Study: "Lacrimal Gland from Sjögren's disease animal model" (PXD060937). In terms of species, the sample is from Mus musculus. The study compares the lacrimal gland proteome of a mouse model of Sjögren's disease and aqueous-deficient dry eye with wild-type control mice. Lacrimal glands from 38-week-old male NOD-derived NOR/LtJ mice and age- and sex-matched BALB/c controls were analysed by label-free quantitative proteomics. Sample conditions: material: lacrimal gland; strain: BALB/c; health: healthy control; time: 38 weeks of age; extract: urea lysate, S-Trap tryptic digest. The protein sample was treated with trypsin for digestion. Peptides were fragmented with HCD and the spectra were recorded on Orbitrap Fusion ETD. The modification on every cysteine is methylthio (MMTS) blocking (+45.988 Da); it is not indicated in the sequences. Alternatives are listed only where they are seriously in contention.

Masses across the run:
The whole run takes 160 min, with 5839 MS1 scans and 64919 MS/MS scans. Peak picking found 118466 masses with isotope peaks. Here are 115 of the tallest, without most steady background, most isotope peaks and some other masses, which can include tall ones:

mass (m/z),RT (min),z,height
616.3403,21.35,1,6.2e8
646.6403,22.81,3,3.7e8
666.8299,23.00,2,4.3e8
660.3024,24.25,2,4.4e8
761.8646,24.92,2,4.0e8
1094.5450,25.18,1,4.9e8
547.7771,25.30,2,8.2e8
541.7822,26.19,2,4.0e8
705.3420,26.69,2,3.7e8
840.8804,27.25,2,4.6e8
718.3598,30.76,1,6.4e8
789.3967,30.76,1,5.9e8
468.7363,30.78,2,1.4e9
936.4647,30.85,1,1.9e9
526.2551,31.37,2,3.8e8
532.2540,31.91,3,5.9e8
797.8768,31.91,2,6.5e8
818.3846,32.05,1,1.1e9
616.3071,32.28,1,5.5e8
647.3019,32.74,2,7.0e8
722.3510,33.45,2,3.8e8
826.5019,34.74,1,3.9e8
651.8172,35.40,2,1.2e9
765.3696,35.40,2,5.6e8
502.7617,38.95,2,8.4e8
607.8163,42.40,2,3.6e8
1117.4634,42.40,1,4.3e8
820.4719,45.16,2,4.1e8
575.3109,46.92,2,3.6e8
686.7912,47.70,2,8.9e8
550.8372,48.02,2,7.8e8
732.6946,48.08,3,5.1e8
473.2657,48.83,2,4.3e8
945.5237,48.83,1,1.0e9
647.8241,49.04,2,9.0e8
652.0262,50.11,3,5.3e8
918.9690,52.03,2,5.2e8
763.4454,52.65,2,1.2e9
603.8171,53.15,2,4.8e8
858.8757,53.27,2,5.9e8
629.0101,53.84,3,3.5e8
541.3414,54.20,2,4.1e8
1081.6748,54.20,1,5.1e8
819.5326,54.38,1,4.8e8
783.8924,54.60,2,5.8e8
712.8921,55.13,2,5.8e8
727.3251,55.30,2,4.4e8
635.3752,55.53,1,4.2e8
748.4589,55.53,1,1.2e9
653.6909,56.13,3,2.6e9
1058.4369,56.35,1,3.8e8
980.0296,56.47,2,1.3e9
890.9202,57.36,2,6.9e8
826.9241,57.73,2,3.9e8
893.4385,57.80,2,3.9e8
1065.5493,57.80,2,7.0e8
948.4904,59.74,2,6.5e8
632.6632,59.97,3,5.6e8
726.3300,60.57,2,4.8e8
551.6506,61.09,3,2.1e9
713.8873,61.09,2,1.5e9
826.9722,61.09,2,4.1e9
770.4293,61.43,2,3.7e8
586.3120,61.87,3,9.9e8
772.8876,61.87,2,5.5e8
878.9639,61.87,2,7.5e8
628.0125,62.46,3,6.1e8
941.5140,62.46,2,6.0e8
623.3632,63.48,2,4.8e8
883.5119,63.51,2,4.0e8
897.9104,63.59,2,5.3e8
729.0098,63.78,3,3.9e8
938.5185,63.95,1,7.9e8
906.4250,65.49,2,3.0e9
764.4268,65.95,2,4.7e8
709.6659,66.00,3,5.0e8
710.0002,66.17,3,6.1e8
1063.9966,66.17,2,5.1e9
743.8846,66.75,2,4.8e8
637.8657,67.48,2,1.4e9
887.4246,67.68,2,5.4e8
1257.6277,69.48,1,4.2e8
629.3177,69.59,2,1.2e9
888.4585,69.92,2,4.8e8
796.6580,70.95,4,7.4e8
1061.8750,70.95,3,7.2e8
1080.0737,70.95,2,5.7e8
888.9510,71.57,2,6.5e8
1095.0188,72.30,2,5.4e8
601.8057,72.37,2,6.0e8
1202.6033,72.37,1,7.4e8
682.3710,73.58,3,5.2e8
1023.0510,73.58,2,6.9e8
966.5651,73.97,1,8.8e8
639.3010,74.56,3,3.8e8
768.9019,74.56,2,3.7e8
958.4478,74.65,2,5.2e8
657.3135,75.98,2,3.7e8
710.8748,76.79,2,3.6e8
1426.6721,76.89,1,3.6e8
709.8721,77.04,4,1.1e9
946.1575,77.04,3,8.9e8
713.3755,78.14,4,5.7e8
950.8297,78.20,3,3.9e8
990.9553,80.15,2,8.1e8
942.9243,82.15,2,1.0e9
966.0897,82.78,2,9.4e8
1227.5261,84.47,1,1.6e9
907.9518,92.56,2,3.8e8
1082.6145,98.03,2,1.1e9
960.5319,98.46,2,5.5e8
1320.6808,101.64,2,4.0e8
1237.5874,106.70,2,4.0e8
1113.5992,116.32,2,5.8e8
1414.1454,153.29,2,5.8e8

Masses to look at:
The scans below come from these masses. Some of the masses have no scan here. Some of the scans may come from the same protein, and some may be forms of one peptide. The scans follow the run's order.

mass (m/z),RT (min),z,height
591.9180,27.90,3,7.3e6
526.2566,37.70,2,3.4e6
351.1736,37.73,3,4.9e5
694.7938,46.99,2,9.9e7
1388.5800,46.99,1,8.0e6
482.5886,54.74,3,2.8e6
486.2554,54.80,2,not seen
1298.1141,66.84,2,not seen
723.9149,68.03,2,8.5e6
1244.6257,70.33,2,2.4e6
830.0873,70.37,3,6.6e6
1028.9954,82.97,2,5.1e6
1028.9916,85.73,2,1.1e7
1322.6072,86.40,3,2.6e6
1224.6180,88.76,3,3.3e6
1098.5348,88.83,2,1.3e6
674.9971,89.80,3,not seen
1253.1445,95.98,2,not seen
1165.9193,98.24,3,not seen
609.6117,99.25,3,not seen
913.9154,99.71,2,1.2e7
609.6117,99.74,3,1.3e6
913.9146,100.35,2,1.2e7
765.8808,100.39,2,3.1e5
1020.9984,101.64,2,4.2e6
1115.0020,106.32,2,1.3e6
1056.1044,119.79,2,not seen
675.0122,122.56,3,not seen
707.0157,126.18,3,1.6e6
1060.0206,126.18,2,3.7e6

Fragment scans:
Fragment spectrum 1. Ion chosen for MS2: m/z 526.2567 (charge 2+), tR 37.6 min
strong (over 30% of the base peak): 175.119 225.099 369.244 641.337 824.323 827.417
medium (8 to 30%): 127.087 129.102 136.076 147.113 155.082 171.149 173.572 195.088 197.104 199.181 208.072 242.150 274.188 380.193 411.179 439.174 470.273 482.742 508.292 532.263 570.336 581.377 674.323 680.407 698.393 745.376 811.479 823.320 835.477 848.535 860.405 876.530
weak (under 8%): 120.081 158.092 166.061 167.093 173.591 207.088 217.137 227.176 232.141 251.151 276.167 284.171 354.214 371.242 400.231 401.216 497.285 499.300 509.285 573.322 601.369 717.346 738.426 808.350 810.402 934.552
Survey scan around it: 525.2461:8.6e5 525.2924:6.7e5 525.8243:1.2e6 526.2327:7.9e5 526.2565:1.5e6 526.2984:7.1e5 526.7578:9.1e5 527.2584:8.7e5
Fragment ions:
* 175.12 = y1
* 276.17 = y2
* 641.34 = y5
* 827.42 = y6
* 482.74 = y7++
* 225.10 = b2
* 411.18 = b3
* 158.09 = y1-NH3
* 371.24 = y3-H2O
* 509.29 = y4-NH3
* 207.09 = b2-H2O
* 197.10 = a2
* 439.17 = internal HWD
Ranking:
1. SHWDHITR, probability 98%

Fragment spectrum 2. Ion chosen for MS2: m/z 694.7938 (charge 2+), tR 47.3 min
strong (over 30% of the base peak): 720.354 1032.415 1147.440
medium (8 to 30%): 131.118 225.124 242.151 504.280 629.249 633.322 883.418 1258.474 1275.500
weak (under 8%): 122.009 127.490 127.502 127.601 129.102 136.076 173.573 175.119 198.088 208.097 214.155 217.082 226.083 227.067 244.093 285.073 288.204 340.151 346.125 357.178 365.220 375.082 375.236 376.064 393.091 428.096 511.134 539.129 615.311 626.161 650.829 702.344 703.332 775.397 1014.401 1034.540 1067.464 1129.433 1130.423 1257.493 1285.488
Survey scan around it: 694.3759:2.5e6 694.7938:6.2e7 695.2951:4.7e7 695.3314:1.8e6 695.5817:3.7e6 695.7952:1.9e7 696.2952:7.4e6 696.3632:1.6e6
Fragment ions:
* 175.12 = y1
* 288.20 = y2
* 375.24 = y3
* 504.28 = y4
* 633.32 = y5
* 720.35 = y6
* 883.42 = y7
* 1032.42 = y8
* 1147.44 = y9
* 1275.50 = y10
* 242.15 = b2
* 357.18 = b3
* 615.31 = y5-H2O
* 702.34 = y6-H2O
* 703.33 = y6-NH3
* 1014.40 = y8-H2O
* 1129.43 = y9-H2O
* 1130.42 = y9-NH3
* 1257.49 = y10-H2O
* 1258.47 = y10-NH3
* 629.25 = y10-H2O++
* 225.12 = b2-NH3
* 340.15 = b3-NH3
* 214.16 = a2
* 217.08 = internal SE
* 244.09 = internal QD
* 346.13 = internal SEE
* 393.09 = internal QDC
* 428.10 = internal DCY
* 136.08 = immonium Y
Ranking:
1. IQDCYSEESIR, probability 99%

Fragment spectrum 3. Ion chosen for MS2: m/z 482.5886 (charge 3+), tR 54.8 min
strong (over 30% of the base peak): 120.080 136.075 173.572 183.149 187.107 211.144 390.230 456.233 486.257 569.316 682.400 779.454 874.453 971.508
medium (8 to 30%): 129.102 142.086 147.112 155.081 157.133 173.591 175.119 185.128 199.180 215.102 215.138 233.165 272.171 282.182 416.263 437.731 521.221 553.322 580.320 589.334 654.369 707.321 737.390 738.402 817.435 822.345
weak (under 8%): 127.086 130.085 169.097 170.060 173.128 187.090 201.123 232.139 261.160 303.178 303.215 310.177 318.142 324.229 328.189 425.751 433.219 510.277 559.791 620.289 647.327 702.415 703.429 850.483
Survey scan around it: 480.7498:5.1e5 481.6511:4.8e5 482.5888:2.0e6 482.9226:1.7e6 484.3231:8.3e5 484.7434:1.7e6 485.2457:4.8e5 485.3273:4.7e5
Fragment ions:
* 175.12 = y1
* 303.18 = y2
* 416.26 = y3
* 553.32 = y4
* 654.37 = y5
* 817.44 = y6
* 874.45 = y7
* 437.73 = y7++
* 971.51 = y8
* 486.26 = y8++
* 559.79 = y9++
* 215.10 = b2
* 328.19 = b3
* 310.18 = b3-H2O
* 187.11 = a2
* 120.08 = immonium F
* 136.08 = immonium Y
Ranking:
1. DVLFPGYTHLQR, probability 99%

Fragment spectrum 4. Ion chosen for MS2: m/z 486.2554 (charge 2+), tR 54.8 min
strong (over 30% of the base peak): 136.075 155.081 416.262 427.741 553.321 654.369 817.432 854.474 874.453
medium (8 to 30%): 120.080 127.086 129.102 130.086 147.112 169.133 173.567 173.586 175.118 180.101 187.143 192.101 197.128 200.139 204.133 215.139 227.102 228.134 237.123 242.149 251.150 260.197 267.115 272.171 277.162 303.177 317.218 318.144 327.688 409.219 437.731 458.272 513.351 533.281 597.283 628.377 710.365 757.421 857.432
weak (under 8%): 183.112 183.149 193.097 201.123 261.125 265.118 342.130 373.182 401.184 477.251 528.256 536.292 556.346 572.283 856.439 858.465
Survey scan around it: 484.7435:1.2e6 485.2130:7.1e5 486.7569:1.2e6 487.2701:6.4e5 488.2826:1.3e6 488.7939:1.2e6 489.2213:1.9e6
Compared with scan 3, the neutral mass is about 474.25 Da lighter. The peaks in common include scan 3's y1, y2, y3, y4, y5, y6, y7 and y7++.
Fragment ions:
* 175.12 = y1
* 303.18 = y2
* 416.26 = y3
* 553.32 = y4
* 277.16 = y4++
* 654.37 = y5
* 327.69 = y5++
* 817.43 = y6
* 409.22 = y6++
* 874.45 = y7
* 437.73 = y7++
* 155.08 = b2
* 318.14 = b3
* 536.29 = y4-NH3
* 856.44 = y7-H2O
* 857.43 = y7-NH3
* 401.18 = b4-H2O
* 127.09 = a2
* 477.25 = prec-H2O++
* 237.12 = internal YT-CO
* 242.15 = internal LQ
* 251.15 = internal HL
* 265.12 = internal YT
* 136.08 = immonium Y
Ranking:
1. PGYTHLQR, probability 99%

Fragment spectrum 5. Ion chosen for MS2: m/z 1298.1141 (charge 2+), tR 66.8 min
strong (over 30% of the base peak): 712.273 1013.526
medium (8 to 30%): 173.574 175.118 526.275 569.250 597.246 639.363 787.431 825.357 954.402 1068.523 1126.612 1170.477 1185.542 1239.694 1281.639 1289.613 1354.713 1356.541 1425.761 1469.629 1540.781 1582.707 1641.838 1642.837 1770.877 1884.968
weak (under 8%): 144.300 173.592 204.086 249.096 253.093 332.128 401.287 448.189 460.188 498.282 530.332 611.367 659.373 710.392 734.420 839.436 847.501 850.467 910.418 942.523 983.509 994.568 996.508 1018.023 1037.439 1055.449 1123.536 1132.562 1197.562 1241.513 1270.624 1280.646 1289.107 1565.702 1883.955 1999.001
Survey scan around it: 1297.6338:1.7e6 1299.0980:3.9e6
Fragment ions:
* 175.12 = y1
* 401.29 = y3
* 530.33 = y4
* 659.37 = y5
* 787.43 = y6
* 1013.53 = y8
* 1126.61 = y9
* 1239.69 = y10
* 1354.71 = y11
* 1425.76 = y12
* 1540.78 = y13
* 1641.84 = y14
* 1770.88 = y15
* 1883.96 = y16
* 1999.00 = y17
* 1068.52 = y18++
* 1132.56 = y19++
* 332.13 = b3
* 460.19 = b4
* 597.25 = b5
* 712.27 = b6
* 825.36 = b7
* 954.40 = b8
* 1055.45 = b9
* 1170.48 = b10
* 1241.51 = b11
* 1356.54 = b12
* 1469.63 = b13
* 1582.71 = b14
* 996.51 = y8-NH3
* 1037.44 = b9-H2O
* 569.25 = a5
* 1289.11 = prec-H2O++
* 1289.61 = prec-NH3++
* 253.09 = internal HD
* 1642.84 = y14 iso1
* 1884.97 = y16 iso1
Ranking:
1. MAEQHDLETDADLLPEQEEIIR, probability 99%

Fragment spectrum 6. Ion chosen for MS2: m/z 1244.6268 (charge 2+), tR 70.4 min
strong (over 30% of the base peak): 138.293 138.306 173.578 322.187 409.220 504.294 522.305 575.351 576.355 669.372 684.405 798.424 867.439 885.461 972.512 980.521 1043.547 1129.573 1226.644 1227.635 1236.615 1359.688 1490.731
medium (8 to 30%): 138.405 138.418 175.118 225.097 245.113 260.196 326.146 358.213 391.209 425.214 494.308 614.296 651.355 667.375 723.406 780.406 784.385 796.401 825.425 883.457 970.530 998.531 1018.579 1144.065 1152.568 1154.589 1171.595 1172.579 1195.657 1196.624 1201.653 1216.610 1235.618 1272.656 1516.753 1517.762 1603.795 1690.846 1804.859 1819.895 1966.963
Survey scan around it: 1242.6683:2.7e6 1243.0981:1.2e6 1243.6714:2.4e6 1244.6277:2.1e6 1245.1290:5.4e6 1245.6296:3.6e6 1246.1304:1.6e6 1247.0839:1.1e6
Fragment ions:
* 260.20 = y2
* 684.41 = y6
* 972.51 = y9
* 1043.55 = y10
* 1171.60 = y11
* 1272.66 = y12
* 1359.69 = y13
* 1490.73 = y14
* 1690.85 = y16
* 1819.90 = y17
* 1966.96 = y18
* 1152.57 = y21++
* 322.19 = b3
* 409.22 = b4
* 522.31 = b5
* 669.37 = b6
* 798.42 = b7
* 998.53 = b9
* 1129.57 = b10
* 1216.61 = b11
* 1516.75 = b14
* 1603.80 = b15
* 1804.86 = b17
* 667.38 = y6-NH3
* 1154.59 = y11-NH3
* 1144.07 = y21-NH3++
* 391.21 = b4-H2O
* 504.29 = b5-H2O
* 651.36 = b6-H2O
* 780.41 = b7-H2O
* 867.44 = b8-H2O
* 980.52 = b9-H2O
* 494.31 = a5
* 1235.62 = prec-H2O++
* 225.10 = internal HS
* 326.15 = internal NPN
* 425.21 = internal PNNV
* 1517.76 = b14 iso1
Ranking:
1. LAHSLFESIMSTQASSNPNNVLK, probability 99%

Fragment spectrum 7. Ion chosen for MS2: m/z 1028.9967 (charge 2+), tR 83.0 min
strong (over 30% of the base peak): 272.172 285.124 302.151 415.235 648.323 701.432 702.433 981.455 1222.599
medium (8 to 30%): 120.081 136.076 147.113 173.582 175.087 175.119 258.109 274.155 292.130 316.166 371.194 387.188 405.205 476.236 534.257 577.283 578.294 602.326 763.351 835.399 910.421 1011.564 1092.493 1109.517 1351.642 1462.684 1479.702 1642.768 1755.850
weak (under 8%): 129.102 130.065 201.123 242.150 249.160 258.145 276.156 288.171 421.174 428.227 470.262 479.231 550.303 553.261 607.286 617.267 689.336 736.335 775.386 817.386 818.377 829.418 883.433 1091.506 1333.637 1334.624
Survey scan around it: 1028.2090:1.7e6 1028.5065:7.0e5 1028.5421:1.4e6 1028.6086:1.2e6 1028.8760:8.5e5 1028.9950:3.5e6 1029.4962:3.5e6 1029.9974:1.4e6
Fragment ions:
* 147.11 = y1
* 276.16 = y2
* 405.21 = y3
* 476.24 = y4
* 577.28 = y5
* 648.32 = y6
* 763.35 = y7
* 910.42 = y8
* 981.46 = y9
* 1109.52 = y10
* 1222.60 = y11
* 1351.64 = y12
* 1479.70 = y13
* 1642.77 = y14
* 1755.85 = y15
* 302.15 = b2
* 415.24 = b3
* 578.29 = b4
* 835.40 = b6
* 129.10 = y1-H2O
* 258.15 = y2-H2O
* 387.19 = y3-H2O
* 1091.51 = y10-H2O
* 1092.49 = y10-NH3
* 1333.64 = y12-H2O
* 1334.62 = y12-NH3
* 689.34 = b5-NH3
* 817.39 = b6-H2O
* 818.38 = b6-NH3
* 274.16 = a2
* 550.30 = a4
* 242.15 = internal LQ
* 258.11 = internal QE
* 288.17 = internal W(+15.99)L-CO
* 292.13 = internal YQ
* 316.17 = internal W(+15.99)L
* 371.19 = internal QEL
* 421.17 = internal YQE
* 479.23 = internal W(+15.99)LY
* 534.26 = internal LYQE
* 607.29 = internal W(+15.99)LYQ
* 120.08 = immonium F
* 136.08 = immonium Y
Ranking:
1. VW(+15.99)LYQELQAFDATAEEK, probability 75%

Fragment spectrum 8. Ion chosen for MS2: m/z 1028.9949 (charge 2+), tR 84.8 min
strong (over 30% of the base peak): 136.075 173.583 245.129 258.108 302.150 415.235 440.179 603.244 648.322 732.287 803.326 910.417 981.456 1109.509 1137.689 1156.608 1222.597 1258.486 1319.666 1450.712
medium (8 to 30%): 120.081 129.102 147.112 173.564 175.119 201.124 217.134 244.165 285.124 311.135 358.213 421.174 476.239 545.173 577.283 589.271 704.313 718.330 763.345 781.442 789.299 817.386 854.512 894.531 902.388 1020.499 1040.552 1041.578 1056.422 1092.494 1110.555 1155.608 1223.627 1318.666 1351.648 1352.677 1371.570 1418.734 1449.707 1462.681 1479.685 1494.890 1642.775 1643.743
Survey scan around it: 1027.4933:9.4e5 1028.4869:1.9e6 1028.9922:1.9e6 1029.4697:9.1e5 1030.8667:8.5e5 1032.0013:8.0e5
Fragment ions:
* 147.11 = y1
* 476.24 = y4
* 577.28 = y5
* 648.32 = y6
* 763.35 = y7
* 910.42 = y8
* 981.46 = y9
* 1109.51 = y10
* 1222.60 = y11
* 1351.65 = y12
* 1479.69 = y13
* 1642.78 = y14
* 302.15 = b2
* 415.24 = b3
* 129.10 = y1-H2O
* 1092.49 = y10-NH3
* 817.39 = b6-H2O
* 1462.68 = b12-H2O
* 1020.50 = prec-NH3++
* 421.17 = internal YQE
* 120.08 = immonium F
* 136.08 = immonium Y
Ranking:
1. VW(+15.99)LYQELQAFDATAEEK, probability 75%

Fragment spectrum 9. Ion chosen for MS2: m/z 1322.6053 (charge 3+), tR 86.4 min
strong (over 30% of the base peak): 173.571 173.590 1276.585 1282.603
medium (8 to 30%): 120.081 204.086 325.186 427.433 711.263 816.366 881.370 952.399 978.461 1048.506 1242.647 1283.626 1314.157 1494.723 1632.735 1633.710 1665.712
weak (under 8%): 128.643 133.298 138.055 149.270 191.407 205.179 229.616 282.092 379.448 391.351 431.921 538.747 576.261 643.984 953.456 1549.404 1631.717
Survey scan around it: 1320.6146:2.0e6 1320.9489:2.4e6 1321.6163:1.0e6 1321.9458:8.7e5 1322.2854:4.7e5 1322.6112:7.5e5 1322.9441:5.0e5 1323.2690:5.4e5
Fragment ions:
* 711.26 = y6
* 881.37 = y8
* 952.40 = y9
* 1631.72 = y17
* 816.37 = y17++
* 978.46 = y20++
* 1276.59 = b12
* 1665.71 = y32-NH3++
* 325.19 = internal PLN
Ranking:
1. GLVPLHWADDDGNPTEQYPLNPNGSPGGIAGICSQDGR with an M+2 precursor, probability 60%

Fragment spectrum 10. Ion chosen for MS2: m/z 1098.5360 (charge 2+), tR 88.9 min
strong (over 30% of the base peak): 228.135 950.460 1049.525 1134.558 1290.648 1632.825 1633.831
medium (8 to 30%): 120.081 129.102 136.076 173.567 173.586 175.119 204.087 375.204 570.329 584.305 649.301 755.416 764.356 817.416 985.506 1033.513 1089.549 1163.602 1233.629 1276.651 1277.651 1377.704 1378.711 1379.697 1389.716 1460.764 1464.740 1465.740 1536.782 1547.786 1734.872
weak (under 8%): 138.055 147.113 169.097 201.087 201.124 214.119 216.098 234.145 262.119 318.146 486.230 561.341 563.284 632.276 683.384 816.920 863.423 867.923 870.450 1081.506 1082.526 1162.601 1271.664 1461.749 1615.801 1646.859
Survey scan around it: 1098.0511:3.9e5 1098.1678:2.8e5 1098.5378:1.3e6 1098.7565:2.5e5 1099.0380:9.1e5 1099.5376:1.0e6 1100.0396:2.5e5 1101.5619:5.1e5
Fragment ions:
* 175.12 = y1
* 764.36 = y7
* 863.42 = y8
* 950.46 = y9
* 1049.53 = y10
* 1162.60 = y11
* 1276.65 = y12
* 1377.70 = y13
* 1464.74 = y14
* 1632.83 = y16
* 816.92 = y16++
* 228.14 = b2
* 375.20 = b3
* 563.28 = b5
* 1615.80 = y16-NH3
* 1089.55 = prec-NH3++
* 584.31 = internal PASTNI
* 120.08 = immonium F
* 817.42 = y16++ iso1
* 1163.60 = y11 iso1
* 1277.65 = y12 iso1
* 1378.71 = y13 iso1
* 1465.74 = y14 iso1
* 1633.83 = y16 iso1
Ranking:
1. LNFSTPASTNIVSVCQAAGLR with an M+1 precursor, probability 70%

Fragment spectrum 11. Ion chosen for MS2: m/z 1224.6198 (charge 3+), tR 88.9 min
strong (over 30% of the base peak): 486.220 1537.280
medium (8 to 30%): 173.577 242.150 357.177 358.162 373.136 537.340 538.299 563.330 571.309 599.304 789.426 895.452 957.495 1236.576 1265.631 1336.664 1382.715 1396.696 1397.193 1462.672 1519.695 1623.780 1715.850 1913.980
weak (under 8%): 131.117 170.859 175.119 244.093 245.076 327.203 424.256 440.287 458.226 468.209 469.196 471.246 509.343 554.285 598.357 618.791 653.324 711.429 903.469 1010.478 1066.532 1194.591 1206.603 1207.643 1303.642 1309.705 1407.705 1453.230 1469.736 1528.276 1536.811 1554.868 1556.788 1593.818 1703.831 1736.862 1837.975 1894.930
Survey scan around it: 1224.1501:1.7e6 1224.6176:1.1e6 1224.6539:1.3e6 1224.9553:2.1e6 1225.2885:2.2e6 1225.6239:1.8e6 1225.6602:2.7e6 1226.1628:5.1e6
Fragment ions:
* 175.12 = y1
* 538.30 = y4
* 653.32 = y5
* 895.45 = y7
* 1010.48 = y8
* 1236.58 = y10
* 618.79 = y10++
* 1462.67 = y12
* 1519.70 = y13
* 1303.64 = y23++
* 1396.70 = y25++
* 1453.23 = y26++
* 1537.28 = y28++
* 1593.82 = y29++
* 1715.85 = y31++
* 242.15 = b2
* 357.18 = b3
* 486.22 = b4
* 599.30 = b5
* 1309.71 = b12
* 1528.28 = y28-H2O++
* 468.21 = b4-H2O
* 469.20 = b4-NH3
* 458.23 = a4
* 571.31 = a5
* 244.09 = internal QD
* 245.08 = internal DE
* 358.16 = internal DEI
* 373.14 = internal QDE
* 471.25 = internal LEDL
* 1397.19 = y25++ iso1
Ranking:
1. IQDEIPALSVSRPQTGLSFLGPEPEDLEDLYSR, probability 99%
Further peaks fit a co-eluting peptide: ILGGVISAISEAAAQYNPEPPPPR, charge 2, m/z 1224.15; its peaks: b5 440.29, y5 563.33, y7 789.43, y8 903.47, y9 1066.53, y10 1194.59, y11 1265.63, y12 1336.66, y13 1407.71, y15 1623.78, y16 1736.86, y18 1894.93

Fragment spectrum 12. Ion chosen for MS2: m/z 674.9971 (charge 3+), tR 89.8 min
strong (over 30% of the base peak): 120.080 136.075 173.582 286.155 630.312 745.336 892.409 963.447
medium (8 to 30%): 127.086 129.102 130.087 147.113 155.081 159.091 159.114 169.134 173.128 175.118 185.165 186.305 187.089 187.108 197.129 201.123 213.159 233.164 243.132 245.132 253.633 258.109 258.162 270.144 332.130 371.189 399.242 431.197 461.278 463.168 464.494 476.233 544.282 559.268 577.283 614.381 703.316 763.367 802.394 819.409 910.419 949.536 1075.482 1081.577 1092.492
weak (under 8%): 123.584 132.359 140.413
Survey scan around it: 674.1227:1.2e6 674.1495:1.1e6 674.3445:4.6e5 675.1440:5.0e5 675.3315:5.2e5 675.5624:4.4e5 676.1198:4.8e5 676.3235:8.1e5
Fragment ions: no assignments
Ranking: unidentified

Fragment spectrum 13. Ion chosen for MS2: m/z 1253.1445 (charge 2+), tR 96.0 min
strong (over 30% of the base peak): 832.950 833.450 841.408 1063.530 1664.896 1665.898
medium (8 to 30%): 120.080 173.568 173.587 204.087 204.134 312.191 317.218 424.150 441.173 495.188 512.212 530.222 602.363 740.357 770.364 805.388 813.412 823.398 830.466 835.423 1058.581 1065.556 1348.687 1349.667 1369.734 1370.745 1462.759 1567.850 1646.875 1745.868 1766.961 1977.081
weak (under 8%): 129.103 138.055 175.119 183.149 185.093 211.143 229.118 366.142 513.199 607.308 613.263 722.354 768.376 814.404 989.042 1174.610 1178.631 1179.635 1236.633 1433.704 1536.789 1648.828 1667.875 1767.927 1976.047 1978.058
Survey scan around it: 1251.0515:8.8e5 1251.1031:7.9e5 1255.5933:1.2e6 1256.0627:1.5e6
Fragment ions:
* 204.13 = y2
* 317.22 = y3
* 602.36 = y5
* 830.47 = y7
* 1058.58 = y9
* 1369.73 = y12
* 1567.85 = y14
* 1664.90 = y15
* 832.95 = y15++
* 1976.05 = y18
* 530.22 = b6
* 740.36 = b8
* 841.41 = b9
* 129.10 = y1-H2O
* 1646.88 = y15-H2O
* 441.17 = b5-H2O
* 512.21 = b6-H2O
* 513.20 = b6-NH3
* 722.35 = b8-H2O
* 823.40 = b9-H2O
* 813.41 = a9
* 312.19 = internal PLT
* 607.31 = internal PPTPVD
* 833.45 = y15++ iso1
* 1370.75 = y12 iso1
* 1665.90 = y15 iso1
Ranking:
1. TGQGDAPLTPPTPVDLDLDWVLGK, probability 90%

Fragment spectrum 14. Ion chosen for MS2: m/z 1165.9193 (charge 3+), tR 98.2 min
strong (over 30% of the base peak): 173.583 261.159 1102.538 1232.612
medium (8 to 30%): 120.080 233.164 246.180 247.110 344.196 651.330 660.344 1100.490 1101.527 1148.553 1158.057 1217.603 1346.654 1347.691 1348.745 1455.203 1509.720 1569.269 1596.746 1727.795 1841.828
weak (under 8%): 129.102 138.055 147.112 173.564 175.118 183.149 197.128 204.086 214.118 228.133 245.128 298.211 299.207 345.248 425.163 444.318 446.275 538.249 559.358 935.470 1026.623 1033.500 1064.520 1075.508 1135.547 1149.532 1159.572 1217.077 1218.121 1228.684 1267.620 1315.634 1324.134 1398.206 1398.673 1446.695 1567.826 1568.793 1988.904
Fragment ions:
* 147.11 = y1
* 246.18 = y2
* 345.25 = y3
* 444.32 = y4
* 1026.62 = y10
* 1324.13 = y24++
* 261.16 = b2
* 129.10 = y1-H2O
* 1315.63 = y24-NH3++
* 233.16 = a2
* 1159.57 = prec-H2O+++
* 120.08 = immonium F
Ranking:
1. LFVGGLNFNTDEQALEDHFSSFGPISEVVVVK with an M+1 precursor, probability 30%
2. LFVGGLNFNTDEQ(+0.98)ALEDHFSSFGPISEVVVVK, probability 10%

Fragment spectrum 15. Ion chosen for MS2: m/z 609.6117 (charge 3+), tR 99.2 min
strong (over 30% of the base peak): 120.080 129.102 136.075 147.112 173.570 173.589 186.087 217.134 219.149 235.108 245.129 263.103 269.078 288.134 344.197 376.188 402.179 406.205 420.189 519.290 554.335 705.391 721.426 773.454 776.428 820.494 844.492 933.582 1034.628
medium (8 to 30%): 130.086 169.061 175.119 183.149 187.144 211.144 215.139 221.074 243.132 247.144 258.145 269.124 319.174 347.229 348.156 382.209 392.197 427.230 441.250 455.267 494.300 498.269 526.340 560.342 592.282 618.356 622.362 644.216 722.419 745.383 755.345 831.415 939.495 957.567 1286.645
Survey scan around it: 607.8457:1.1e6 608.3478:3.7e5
Fragment ions:
* 175.12 = y1
* 319.17 = y3
* 406.21 = y4
* 519.29 = y5
* 618.36 = y6
* 705.39 = y7
* 776.43 = y8
* 939.50 = y9
* 1286.65 = y12
* 245.13 = y2-NH3
* 344.20 = y7-H2O++
* 269.08 = a2
* 258.15 = internal ASV
* 348.16 = internal FEA
* 392.20 = internal FPF
* 592.28 = internal PFFEA
* 755.35 = internal PFFEAY
* 120.08 = immonium F
* 136.08 = immonium Y
Ranking:
1. CFPFFEAYASVLSGSR, probability 99%

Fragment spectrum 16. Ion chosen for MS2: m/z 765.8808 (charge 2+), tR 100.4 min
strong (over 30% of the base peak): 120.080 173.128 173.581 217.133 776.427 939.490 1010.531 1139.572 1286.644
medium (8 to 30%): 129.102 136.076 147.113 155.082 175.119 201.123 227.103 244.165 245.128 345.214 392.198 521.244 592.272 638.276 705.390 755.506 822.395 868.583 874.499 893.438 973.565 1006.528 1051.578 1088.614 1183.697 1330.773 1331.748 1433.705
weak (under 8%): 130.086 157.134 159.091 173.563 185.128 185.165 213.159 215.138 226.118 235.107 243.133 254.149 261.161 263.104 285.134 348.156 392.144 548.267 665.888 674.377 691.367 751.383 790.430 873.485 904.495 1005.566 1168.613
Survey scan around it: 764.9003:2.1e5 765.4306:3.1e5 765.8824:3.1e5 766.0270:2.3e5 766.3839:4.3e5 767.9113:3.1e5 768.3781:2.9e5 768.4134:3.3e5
Against scan 15, this peptide measures about 296.07 Da lighter. Recurring here: scan 15's y1, y7, y8, y9 and y12.
Fragment ions:
* 175.12 = y1
* 705.39 = y7
* 776.43 = y8
* 939.49 = y9
* 1010.53 = y10
* 1139.57 = y11
* 1286.64 = y12
* 1433.71 = y13
* 245.13 = b2
* 392.20 = b3
* 521.24 = b4
* 592.27 = b5
* 217.13 = a2
* 173.13 = internal LS-CO
* 185.17 = internal VL-CO
* 201.12 = internal LS
* 213.16 = internal VL
* 235.11 = internal AY
* 348.16 = internal FEA
* 120.08 = immonium F
* 136.08 = immonium Y
Ranking:
1. PFFEAYASVLSGSR, probability 99%

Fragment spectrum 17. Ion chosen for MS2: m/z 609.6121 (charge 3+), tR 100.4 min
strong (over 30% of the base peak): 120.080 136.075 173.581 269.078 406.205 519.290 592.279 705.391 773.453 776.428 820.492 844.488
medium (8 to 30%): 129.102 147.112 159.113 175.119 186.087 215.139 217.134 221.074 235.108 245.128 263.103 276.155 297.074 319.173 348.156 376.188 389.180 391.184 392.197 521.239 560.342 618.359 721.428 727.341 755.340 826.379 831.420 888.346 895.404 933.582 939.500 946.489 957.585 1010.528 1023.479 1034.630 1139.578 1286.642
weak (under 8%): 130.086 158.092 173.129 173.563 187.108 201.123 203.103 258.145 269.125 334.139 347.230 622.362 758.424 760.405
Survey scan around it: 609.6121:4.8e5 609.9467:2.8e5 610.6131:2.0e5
The same precursor as scan 15. The peaks in common include scan 15's y3, y4, y5, y6, y7, y8, y9 and y12.
Fragment ions:
* 175.12 = y1
* 319.17 = y3
* 406.21 = y4
* 519.29 = y5
* 618.36 = y6
* 705.39 = y7
* 776.43 = y8
* 939.50 = y9
* 1010.53 = y10
* 1139.58 = y11
* 1286.64 = y12
* 297.07 = b2
* 888.35 = b7
* 158.09 = y1-NH3
* 245.13 = y2-NH3
* 389.18 = y4-NH3
* 758.42 = y8-H2O
* 269.08 = a2
* 159.11 = internal SV-CO
* 173.13 = internal LS-CO
* 187.11 = internal SV
* 201.12 = internal LS
* 235.11 = internal AY
* 258.15 = internal ASV
* 348.16 = internal FEA
* 392.20 = internal FPF
* 521.24 = internal PFFE
* 592.28 = internal PFFEA
* 755.34 = internal PFFEAY
* 120.08 = immonium F
* 136.08 = immonium Y
Ranking:
1. CFPFFEAYASVLSGSR, probability 99%

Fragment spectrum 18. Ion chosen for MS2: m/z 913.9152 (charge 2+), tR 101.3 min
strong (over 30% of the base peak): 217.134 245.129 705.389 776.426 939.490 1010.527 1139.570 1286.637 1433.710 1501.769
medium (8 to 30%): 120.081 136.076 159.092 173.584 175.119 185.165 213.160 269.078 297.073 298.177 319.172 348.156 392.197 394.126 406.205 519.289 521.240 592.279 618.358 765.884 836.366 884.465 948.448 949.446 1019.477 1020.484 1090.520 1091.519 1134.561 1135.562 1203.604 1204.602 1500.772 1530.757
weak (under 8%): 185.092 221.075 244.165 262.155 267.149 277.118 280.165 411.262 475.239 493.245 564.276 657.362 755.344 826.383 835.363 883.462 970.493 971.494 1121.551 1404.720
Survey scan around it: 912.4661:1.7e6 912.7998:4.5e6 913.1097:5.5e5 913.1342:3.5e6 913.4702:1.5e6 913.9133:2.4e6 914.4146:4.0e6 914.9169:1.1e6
Same neutral mass as scan 17, at another charge. Shared peaks include scan 17's y5, y6, y7, y8, y9, y10, y11 and y12.
Fragment ions:
* 175.12 = y1
* 319.17 = y3
* 406.21 = y4
* 519.29 = y5
* 618.36 = y6
* 705.39 = y7
* 776.43 = y8
* 939.49 = y9
* 1010.53 = y10
* 1139.57 = y11
* 1286.64 = y12
* 1433.71 = y13
* 1530.76 = y14
* 765.88 = y14++
* 297.07 = b2
* 394.13 = b3
* 1121.55 = y11-H2O
* 269.08 = a2
* 185.17 = internal VL-CO
* 213.16 = internal VL
* 217.13 = internal FP-CO
* 245.13 = internal FP
* 277.12 = internal FE
* 348.16 = internal FEA
* 392.20 = internal FPF
* 521.24 = internal PFFE
* 592.28 = internal PFFEA
* 755.34 = internal PFFEAY
* 120.08 = immonium F
* 136.08 = immonium Y
Ranking:
1. CFPFFEAYASVLSGSR, probability 99%

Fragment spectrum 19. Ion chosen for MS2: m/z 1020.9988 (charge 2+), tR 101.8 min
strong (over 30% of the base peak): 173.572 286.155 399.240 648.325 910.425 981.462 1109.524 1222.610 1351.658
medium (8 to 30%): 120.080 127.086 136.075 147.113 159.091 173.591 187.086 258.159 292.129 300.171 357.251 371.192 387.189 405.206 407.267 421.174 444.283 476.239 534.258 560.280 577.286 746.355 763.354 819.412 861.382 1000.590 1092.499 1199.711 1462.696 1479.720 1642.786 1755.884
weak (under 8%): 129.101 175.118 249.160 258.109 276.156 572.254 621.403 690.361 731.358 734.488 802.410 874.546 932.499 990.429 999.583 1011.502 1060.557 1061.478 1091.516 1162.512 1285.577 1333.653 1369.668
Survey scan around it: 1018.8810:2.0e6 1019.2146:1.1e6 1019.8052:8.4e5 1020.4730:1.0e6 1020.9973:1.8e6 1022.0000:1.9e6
Fragment ions:
* 147.11 = y1
* 276.16 = y2
* 405.21 = y3
* 476.24 = y4
* 577.29 = y5
* 648.33 = y6
* 763.35 = y7
* 910.43 = y8
* 981.46 = y9
* 1109.52 = y10
* 1222.61 = y11
* 1351.66 = y12
* 1479.72 = y13
* 1642.79 = y14
* 1755.88 = y15
* 286.16 = b2
* 399.24 = b3
* 690.36 = b5
* 819.41 = b6
* 932.50 = b7
* 1060.56 = b8
* 387.19 = y3-H2O
* 1091.52 = y10-H2O
* 1092.50 = y10-NH3
* 1333.65 = y12-H2O
* 1462.70 = y13-NH3
* 731.36 = y13-H2O++
* 258.16 = a2
* 258.11 = internal QE
* 292.13 = internal YQ
* 300.17 = internal WL
* 421.17 = internal YQE
* 534.26 = internal LYQE
* 120.08 = immonium F
* 136.08 = immonium Y
* 159.09 = immonium W
Ranking:
1. VWLYQELQAFDATAEEK, probability 99%

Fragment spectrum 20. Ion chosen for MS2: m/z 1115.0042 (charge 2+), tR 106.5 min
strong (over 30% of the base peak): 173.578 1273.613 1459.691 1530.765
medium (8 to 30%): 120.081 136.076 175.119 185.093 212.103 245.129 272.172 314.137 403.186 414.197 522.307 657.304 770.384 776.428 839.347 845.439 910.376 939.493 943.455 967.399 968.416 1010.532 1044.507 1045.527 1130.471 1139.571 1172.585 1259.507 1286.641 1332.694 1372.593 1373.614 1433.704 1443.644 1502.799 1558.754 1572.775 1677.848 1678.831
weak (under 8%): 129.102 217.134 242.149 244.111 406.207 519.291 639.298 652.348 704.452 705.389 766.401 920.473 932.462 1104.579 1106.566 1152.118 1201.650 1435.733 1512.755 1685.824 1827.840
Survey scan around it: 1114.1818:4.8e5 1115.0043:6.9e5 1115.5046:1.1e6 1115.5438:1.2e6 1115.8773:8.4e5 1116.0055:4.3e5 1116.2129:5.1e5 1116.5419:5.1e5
Relative to scan 18, the neutral mass is about 402.18 Da heavier. The peaks in common include scan 18's y7, y8, y9, y10, y11, y12, y13 and y14.
Fragment ions:
* 175.12 = y1
* 406.21 = y4
* 519.29 = y5
* 705.39 = y7
* 776.43 = y8
* 939.49 = y9
* 1010.53 = y10
* 1139.57 = y11
* 1286.64 = y12
* 1433.70 = y13
* 1530.77 = y14
* 1677.85 = y15
* 403.19 = b4
* 245.13 = y2-NH3
* 1512.76 = y14-H2O
* 185.09 = b2-H2O
* 314.14 = b3-H2O
* 120.08 = immonium F
* 136.08 = immonium Y
Ranking:
1. TTEACFPFFEAYASVLSGSR, probability 99%

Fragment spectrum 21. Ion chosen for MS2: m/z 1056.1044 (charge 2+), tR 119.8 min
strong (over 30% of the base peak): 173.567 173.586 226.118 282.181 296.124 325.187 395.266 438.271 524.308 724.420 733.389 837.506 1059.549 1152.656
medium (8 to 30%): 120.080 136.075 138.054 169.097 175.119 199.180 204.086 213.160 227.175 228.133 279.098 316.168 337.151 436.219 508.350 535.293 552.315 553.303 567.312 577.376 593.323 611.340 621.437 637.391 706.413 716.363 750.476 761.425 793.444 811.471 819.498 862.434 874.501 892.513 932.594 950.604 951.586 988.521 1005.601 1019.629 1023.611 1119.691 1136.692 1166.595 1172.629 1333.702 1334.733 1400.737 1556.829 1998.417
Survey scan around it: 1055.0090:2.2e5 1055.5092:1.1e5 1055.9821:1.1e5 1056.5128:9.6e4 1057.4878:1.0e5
Fragment ions:
* 296.12 = y2
* 733.39 = y6
* 862.43 = y7
* 227.18 = b2
* 395.27 = b4
* 508.35 = b5
* 621.44 = b6
* 750.48 = b7
* 837.51 = b8
* 950.60 = b9
* 1136.69 = b11
* 279.10 = y2-NH3
* 716.36 = y6-NH3
* 819.50 = b8-H2O
* 199.18 = a2
* 282.18 = internal IPA
* 325.19 = internal PQV
* 438.27 = internal PQVL
* 524.31 = internal PALLE
* 552.32 = internal PQVLN
* 611.34 = internal PALLES
* 136.08 = immonium Y
Ranking:
1. LIPALLESLSVLEPQVLNY, probability 99%

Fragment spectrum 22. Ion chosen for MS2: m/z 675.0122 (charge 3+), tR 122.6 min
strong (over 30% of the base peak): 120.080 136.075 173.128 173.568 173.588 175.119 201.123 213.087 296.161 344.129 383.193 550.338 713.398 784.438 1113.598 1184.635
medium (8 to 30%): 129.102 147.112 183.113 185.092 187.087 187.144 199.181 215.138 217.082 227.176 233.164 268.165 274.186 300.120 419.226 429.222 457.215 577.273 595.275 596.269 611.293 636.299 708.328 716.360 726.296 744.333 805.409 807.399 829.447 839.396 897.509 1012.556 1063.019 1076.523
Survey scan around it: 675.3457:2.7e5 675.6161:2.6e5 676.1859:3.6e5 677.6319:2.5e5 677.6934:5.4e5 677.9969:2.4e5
Fragment ions:
* 175.12 = y1
* 274.19 = y2
* 550.34 = y4
* 713.40 = y5
* 784.44 = y6
* 897.51 = y7
* 1012.56 = y8
* 1113.60 = y9
* 1184.64 = y10
* 296.16 = b3
* 383.19 = b4
* 595.28 = b6
* 839.40 = b8
* 577.27 = b6-H2O
* 268.17 = a3
* 173.13 = internal LS-CO
* 183.11 = internal LS-H2O
* 185.09 = internal SP
* 201.12 = internal LS
* 213.09 = internal PD
* 217.08 = internal TD
* 300.12 = internal SPD
* 344.13 = internal PDM
* 457.22 = internal PDML
* 136.08 = immonium Y
Ranking:
1. (-17.03)-QALSPDMLATDLAYYLVR, probability 99%

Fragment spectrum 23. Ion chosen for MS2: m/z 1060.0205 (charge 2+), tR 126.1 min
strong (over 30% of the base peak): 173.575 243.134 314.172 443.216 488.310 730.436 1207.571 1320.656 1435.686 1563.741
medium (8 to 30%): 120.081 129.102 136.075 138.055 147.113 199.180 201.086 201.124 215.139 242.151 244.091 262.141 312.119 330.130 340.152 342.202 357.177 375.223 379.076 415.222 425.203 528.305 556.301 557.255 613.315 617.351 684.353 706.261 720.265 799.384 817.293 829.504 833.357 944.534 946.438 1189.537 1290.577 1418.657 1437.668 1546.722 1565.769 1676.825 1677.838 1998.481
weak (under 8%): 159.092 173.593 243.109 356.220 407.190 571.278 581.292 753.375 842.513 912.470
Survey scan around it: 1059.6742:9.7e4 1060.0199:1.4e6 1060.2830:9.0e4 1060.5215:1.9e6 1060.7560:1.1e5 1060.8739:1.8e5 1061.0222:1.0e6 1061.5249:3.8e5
Fragment ions:
* 147.11 = y1
* 262.14 = y2
* 375.22 = y3
* 488.31 = y4
* 617.35 = y5
* 730.44 = y6
* 829.50 = y7
* 944.53 = y8
* 1207.57 = y10
* 1320.66 = y11
* 1435.69 = y12
* 1563.74 = y13
* 1676.83 = y14
* 243.13 = b2
* 314.17 = b3
* 443.22 = b4
* 556.30 = b5
* 684.35 = b6
* 799.38 = b7
* 912.47 = b8
* 129.10 = y1-H2O
* 1418.66 = y12-NH3
* 1546.72 = y13-NH3
* 425.20 = b4-H2O
* 215.14 = a2
* 415.22 = a4
* 528.31 = a5
* 201.09 = internal EA
* 242.15 = internal LQ
* 244.09 = internal QD
* 312.12 = internal EAE-H2O
* 330.13 = internal EAE
* 342.20 = internal VLE
* 356.22 = internal LEL
* 357.18 = internal LQD
* 379.08 = internal CND
* 1677.84 = y14 iso1
Ranking:
1. IEAELQDICNDVLELLDK, probability 99%

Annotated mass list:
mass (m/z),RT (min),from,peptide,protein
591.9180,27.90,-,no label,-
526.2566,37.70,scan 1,SHWDHITR,Echs1
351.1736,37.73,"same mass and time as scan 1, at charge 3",SHWDHITR,Echs1
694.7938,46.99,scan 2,IQDCYSEESIR,Scgb2b7
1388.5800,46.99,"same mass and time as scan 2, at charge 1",IQDCYSEESIR,Scgb2b7
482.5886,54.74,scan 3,DVLFPGYTHLQR,Asl
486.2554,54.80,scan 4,PGYTHLQR,Asl
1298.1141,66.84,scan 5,MAEQHDLETDADLLPEQEEIIR,Ecpas
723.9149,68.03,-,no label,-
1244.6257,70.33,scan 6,LAHSLFESIMSTQASSNPNNVLK,Pfas
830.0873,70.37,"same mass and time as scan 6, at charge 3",LAHSLFESIMSTQASSNPNNVLK,Pfas
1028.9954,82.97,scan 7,VW(+15.99)LYQELQAFDATAEEK (uncertain),"Scgb2b7, if the peptide is right"
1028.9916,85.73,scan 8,VW(+15.99)LYQELQAFDATAEEK (uncertain),"Scgb2b7, if the peptide is right"
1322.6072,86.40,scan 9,GLVPLHWADDDGNPTEQYPLNPNGSPGGIAGICSQDGR with an M+2 precursor (uncertain),"Pfas, if the peptide is right"
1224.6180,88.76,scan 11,IQDEIPALSVSRPQTGLSFLGPEPEDLEDLYSR,Psmc4
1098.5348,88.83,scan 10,LNFSTPASTNIVSVCQAAGLR with an M+1 precursor (uncertain),"Pfas, if the peptide is right"
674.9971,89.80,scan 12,no label,-
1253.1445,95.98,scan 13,TGQGDAPLTPPTPVDLDLDWVLGK,Pfas
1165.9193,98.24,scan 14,LFVGGLNFNTDEQALEDHFSSFGPISEVVVVK with an M+1 precursor (only a guess),"Rbm3, if the peptide is right"
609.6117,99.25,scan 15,CFPFFEAYASVLSGSR,Scgb2b7
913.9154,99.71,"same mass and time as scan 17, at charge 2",CFPFFEAYASVLSGSR,Scgb2b7
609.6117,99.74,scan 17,CFPFFEAYASVLSGSR,Scgb2b7
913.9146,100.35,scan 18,CFPFFEAYASVLSGSR,Scgb2b7
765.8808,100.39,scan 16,PFFEAYASVLSGSR,Scgb2b7
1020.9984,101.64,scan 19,VWLYQELQAFDATAEEK,Scgb2b7
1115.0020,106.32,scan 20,TTEACFPFFEAYASVLSGSR,Scgb2b7
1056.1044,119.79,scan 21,LIPALLESLSVLEPQVLNY,Ecpas
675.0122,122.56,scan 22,(-17.03)-QALSPDMLATDLAYYLVR,Asl
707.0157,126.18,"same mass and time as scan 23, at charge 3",IEAELQDICNDVLELLDK,Ywhab
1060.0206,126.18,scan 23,IEAELQDICNDVLELLDK,Ywhab

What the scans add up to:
- Scans 2, 15, 16, 17, 18, 19 and 20: 5 peptides of ABPBG7 (Scgb2b7, D3YYY1). These scans cover residues 20-56 and 62-72 of its 112 residues. Scans 7 and 8 may belong here too.
- Scans 3, 4 and 22: 3 peptides of Argininosuccinate lyase (Asl, Q91YI0). These scans cover residues 152-163 and 362-379 of its 464 residues.
- Scans 5 and 21: 2 peptides of Proteasome adapter and scaffold protein ECM29 (Ecpas, Q6PDI5). These scans cover residues 766-787 and 1291-1309 of its 1840 residues.
- Scans 6 and 13: 2 peptides of Phosphoribosylformylglycinamidine synthase (Pfas, Q5SUR0). These scans cover residues 246-268 and 611-634 of its 1337 residues. Scans 9 and 10 may belong here too.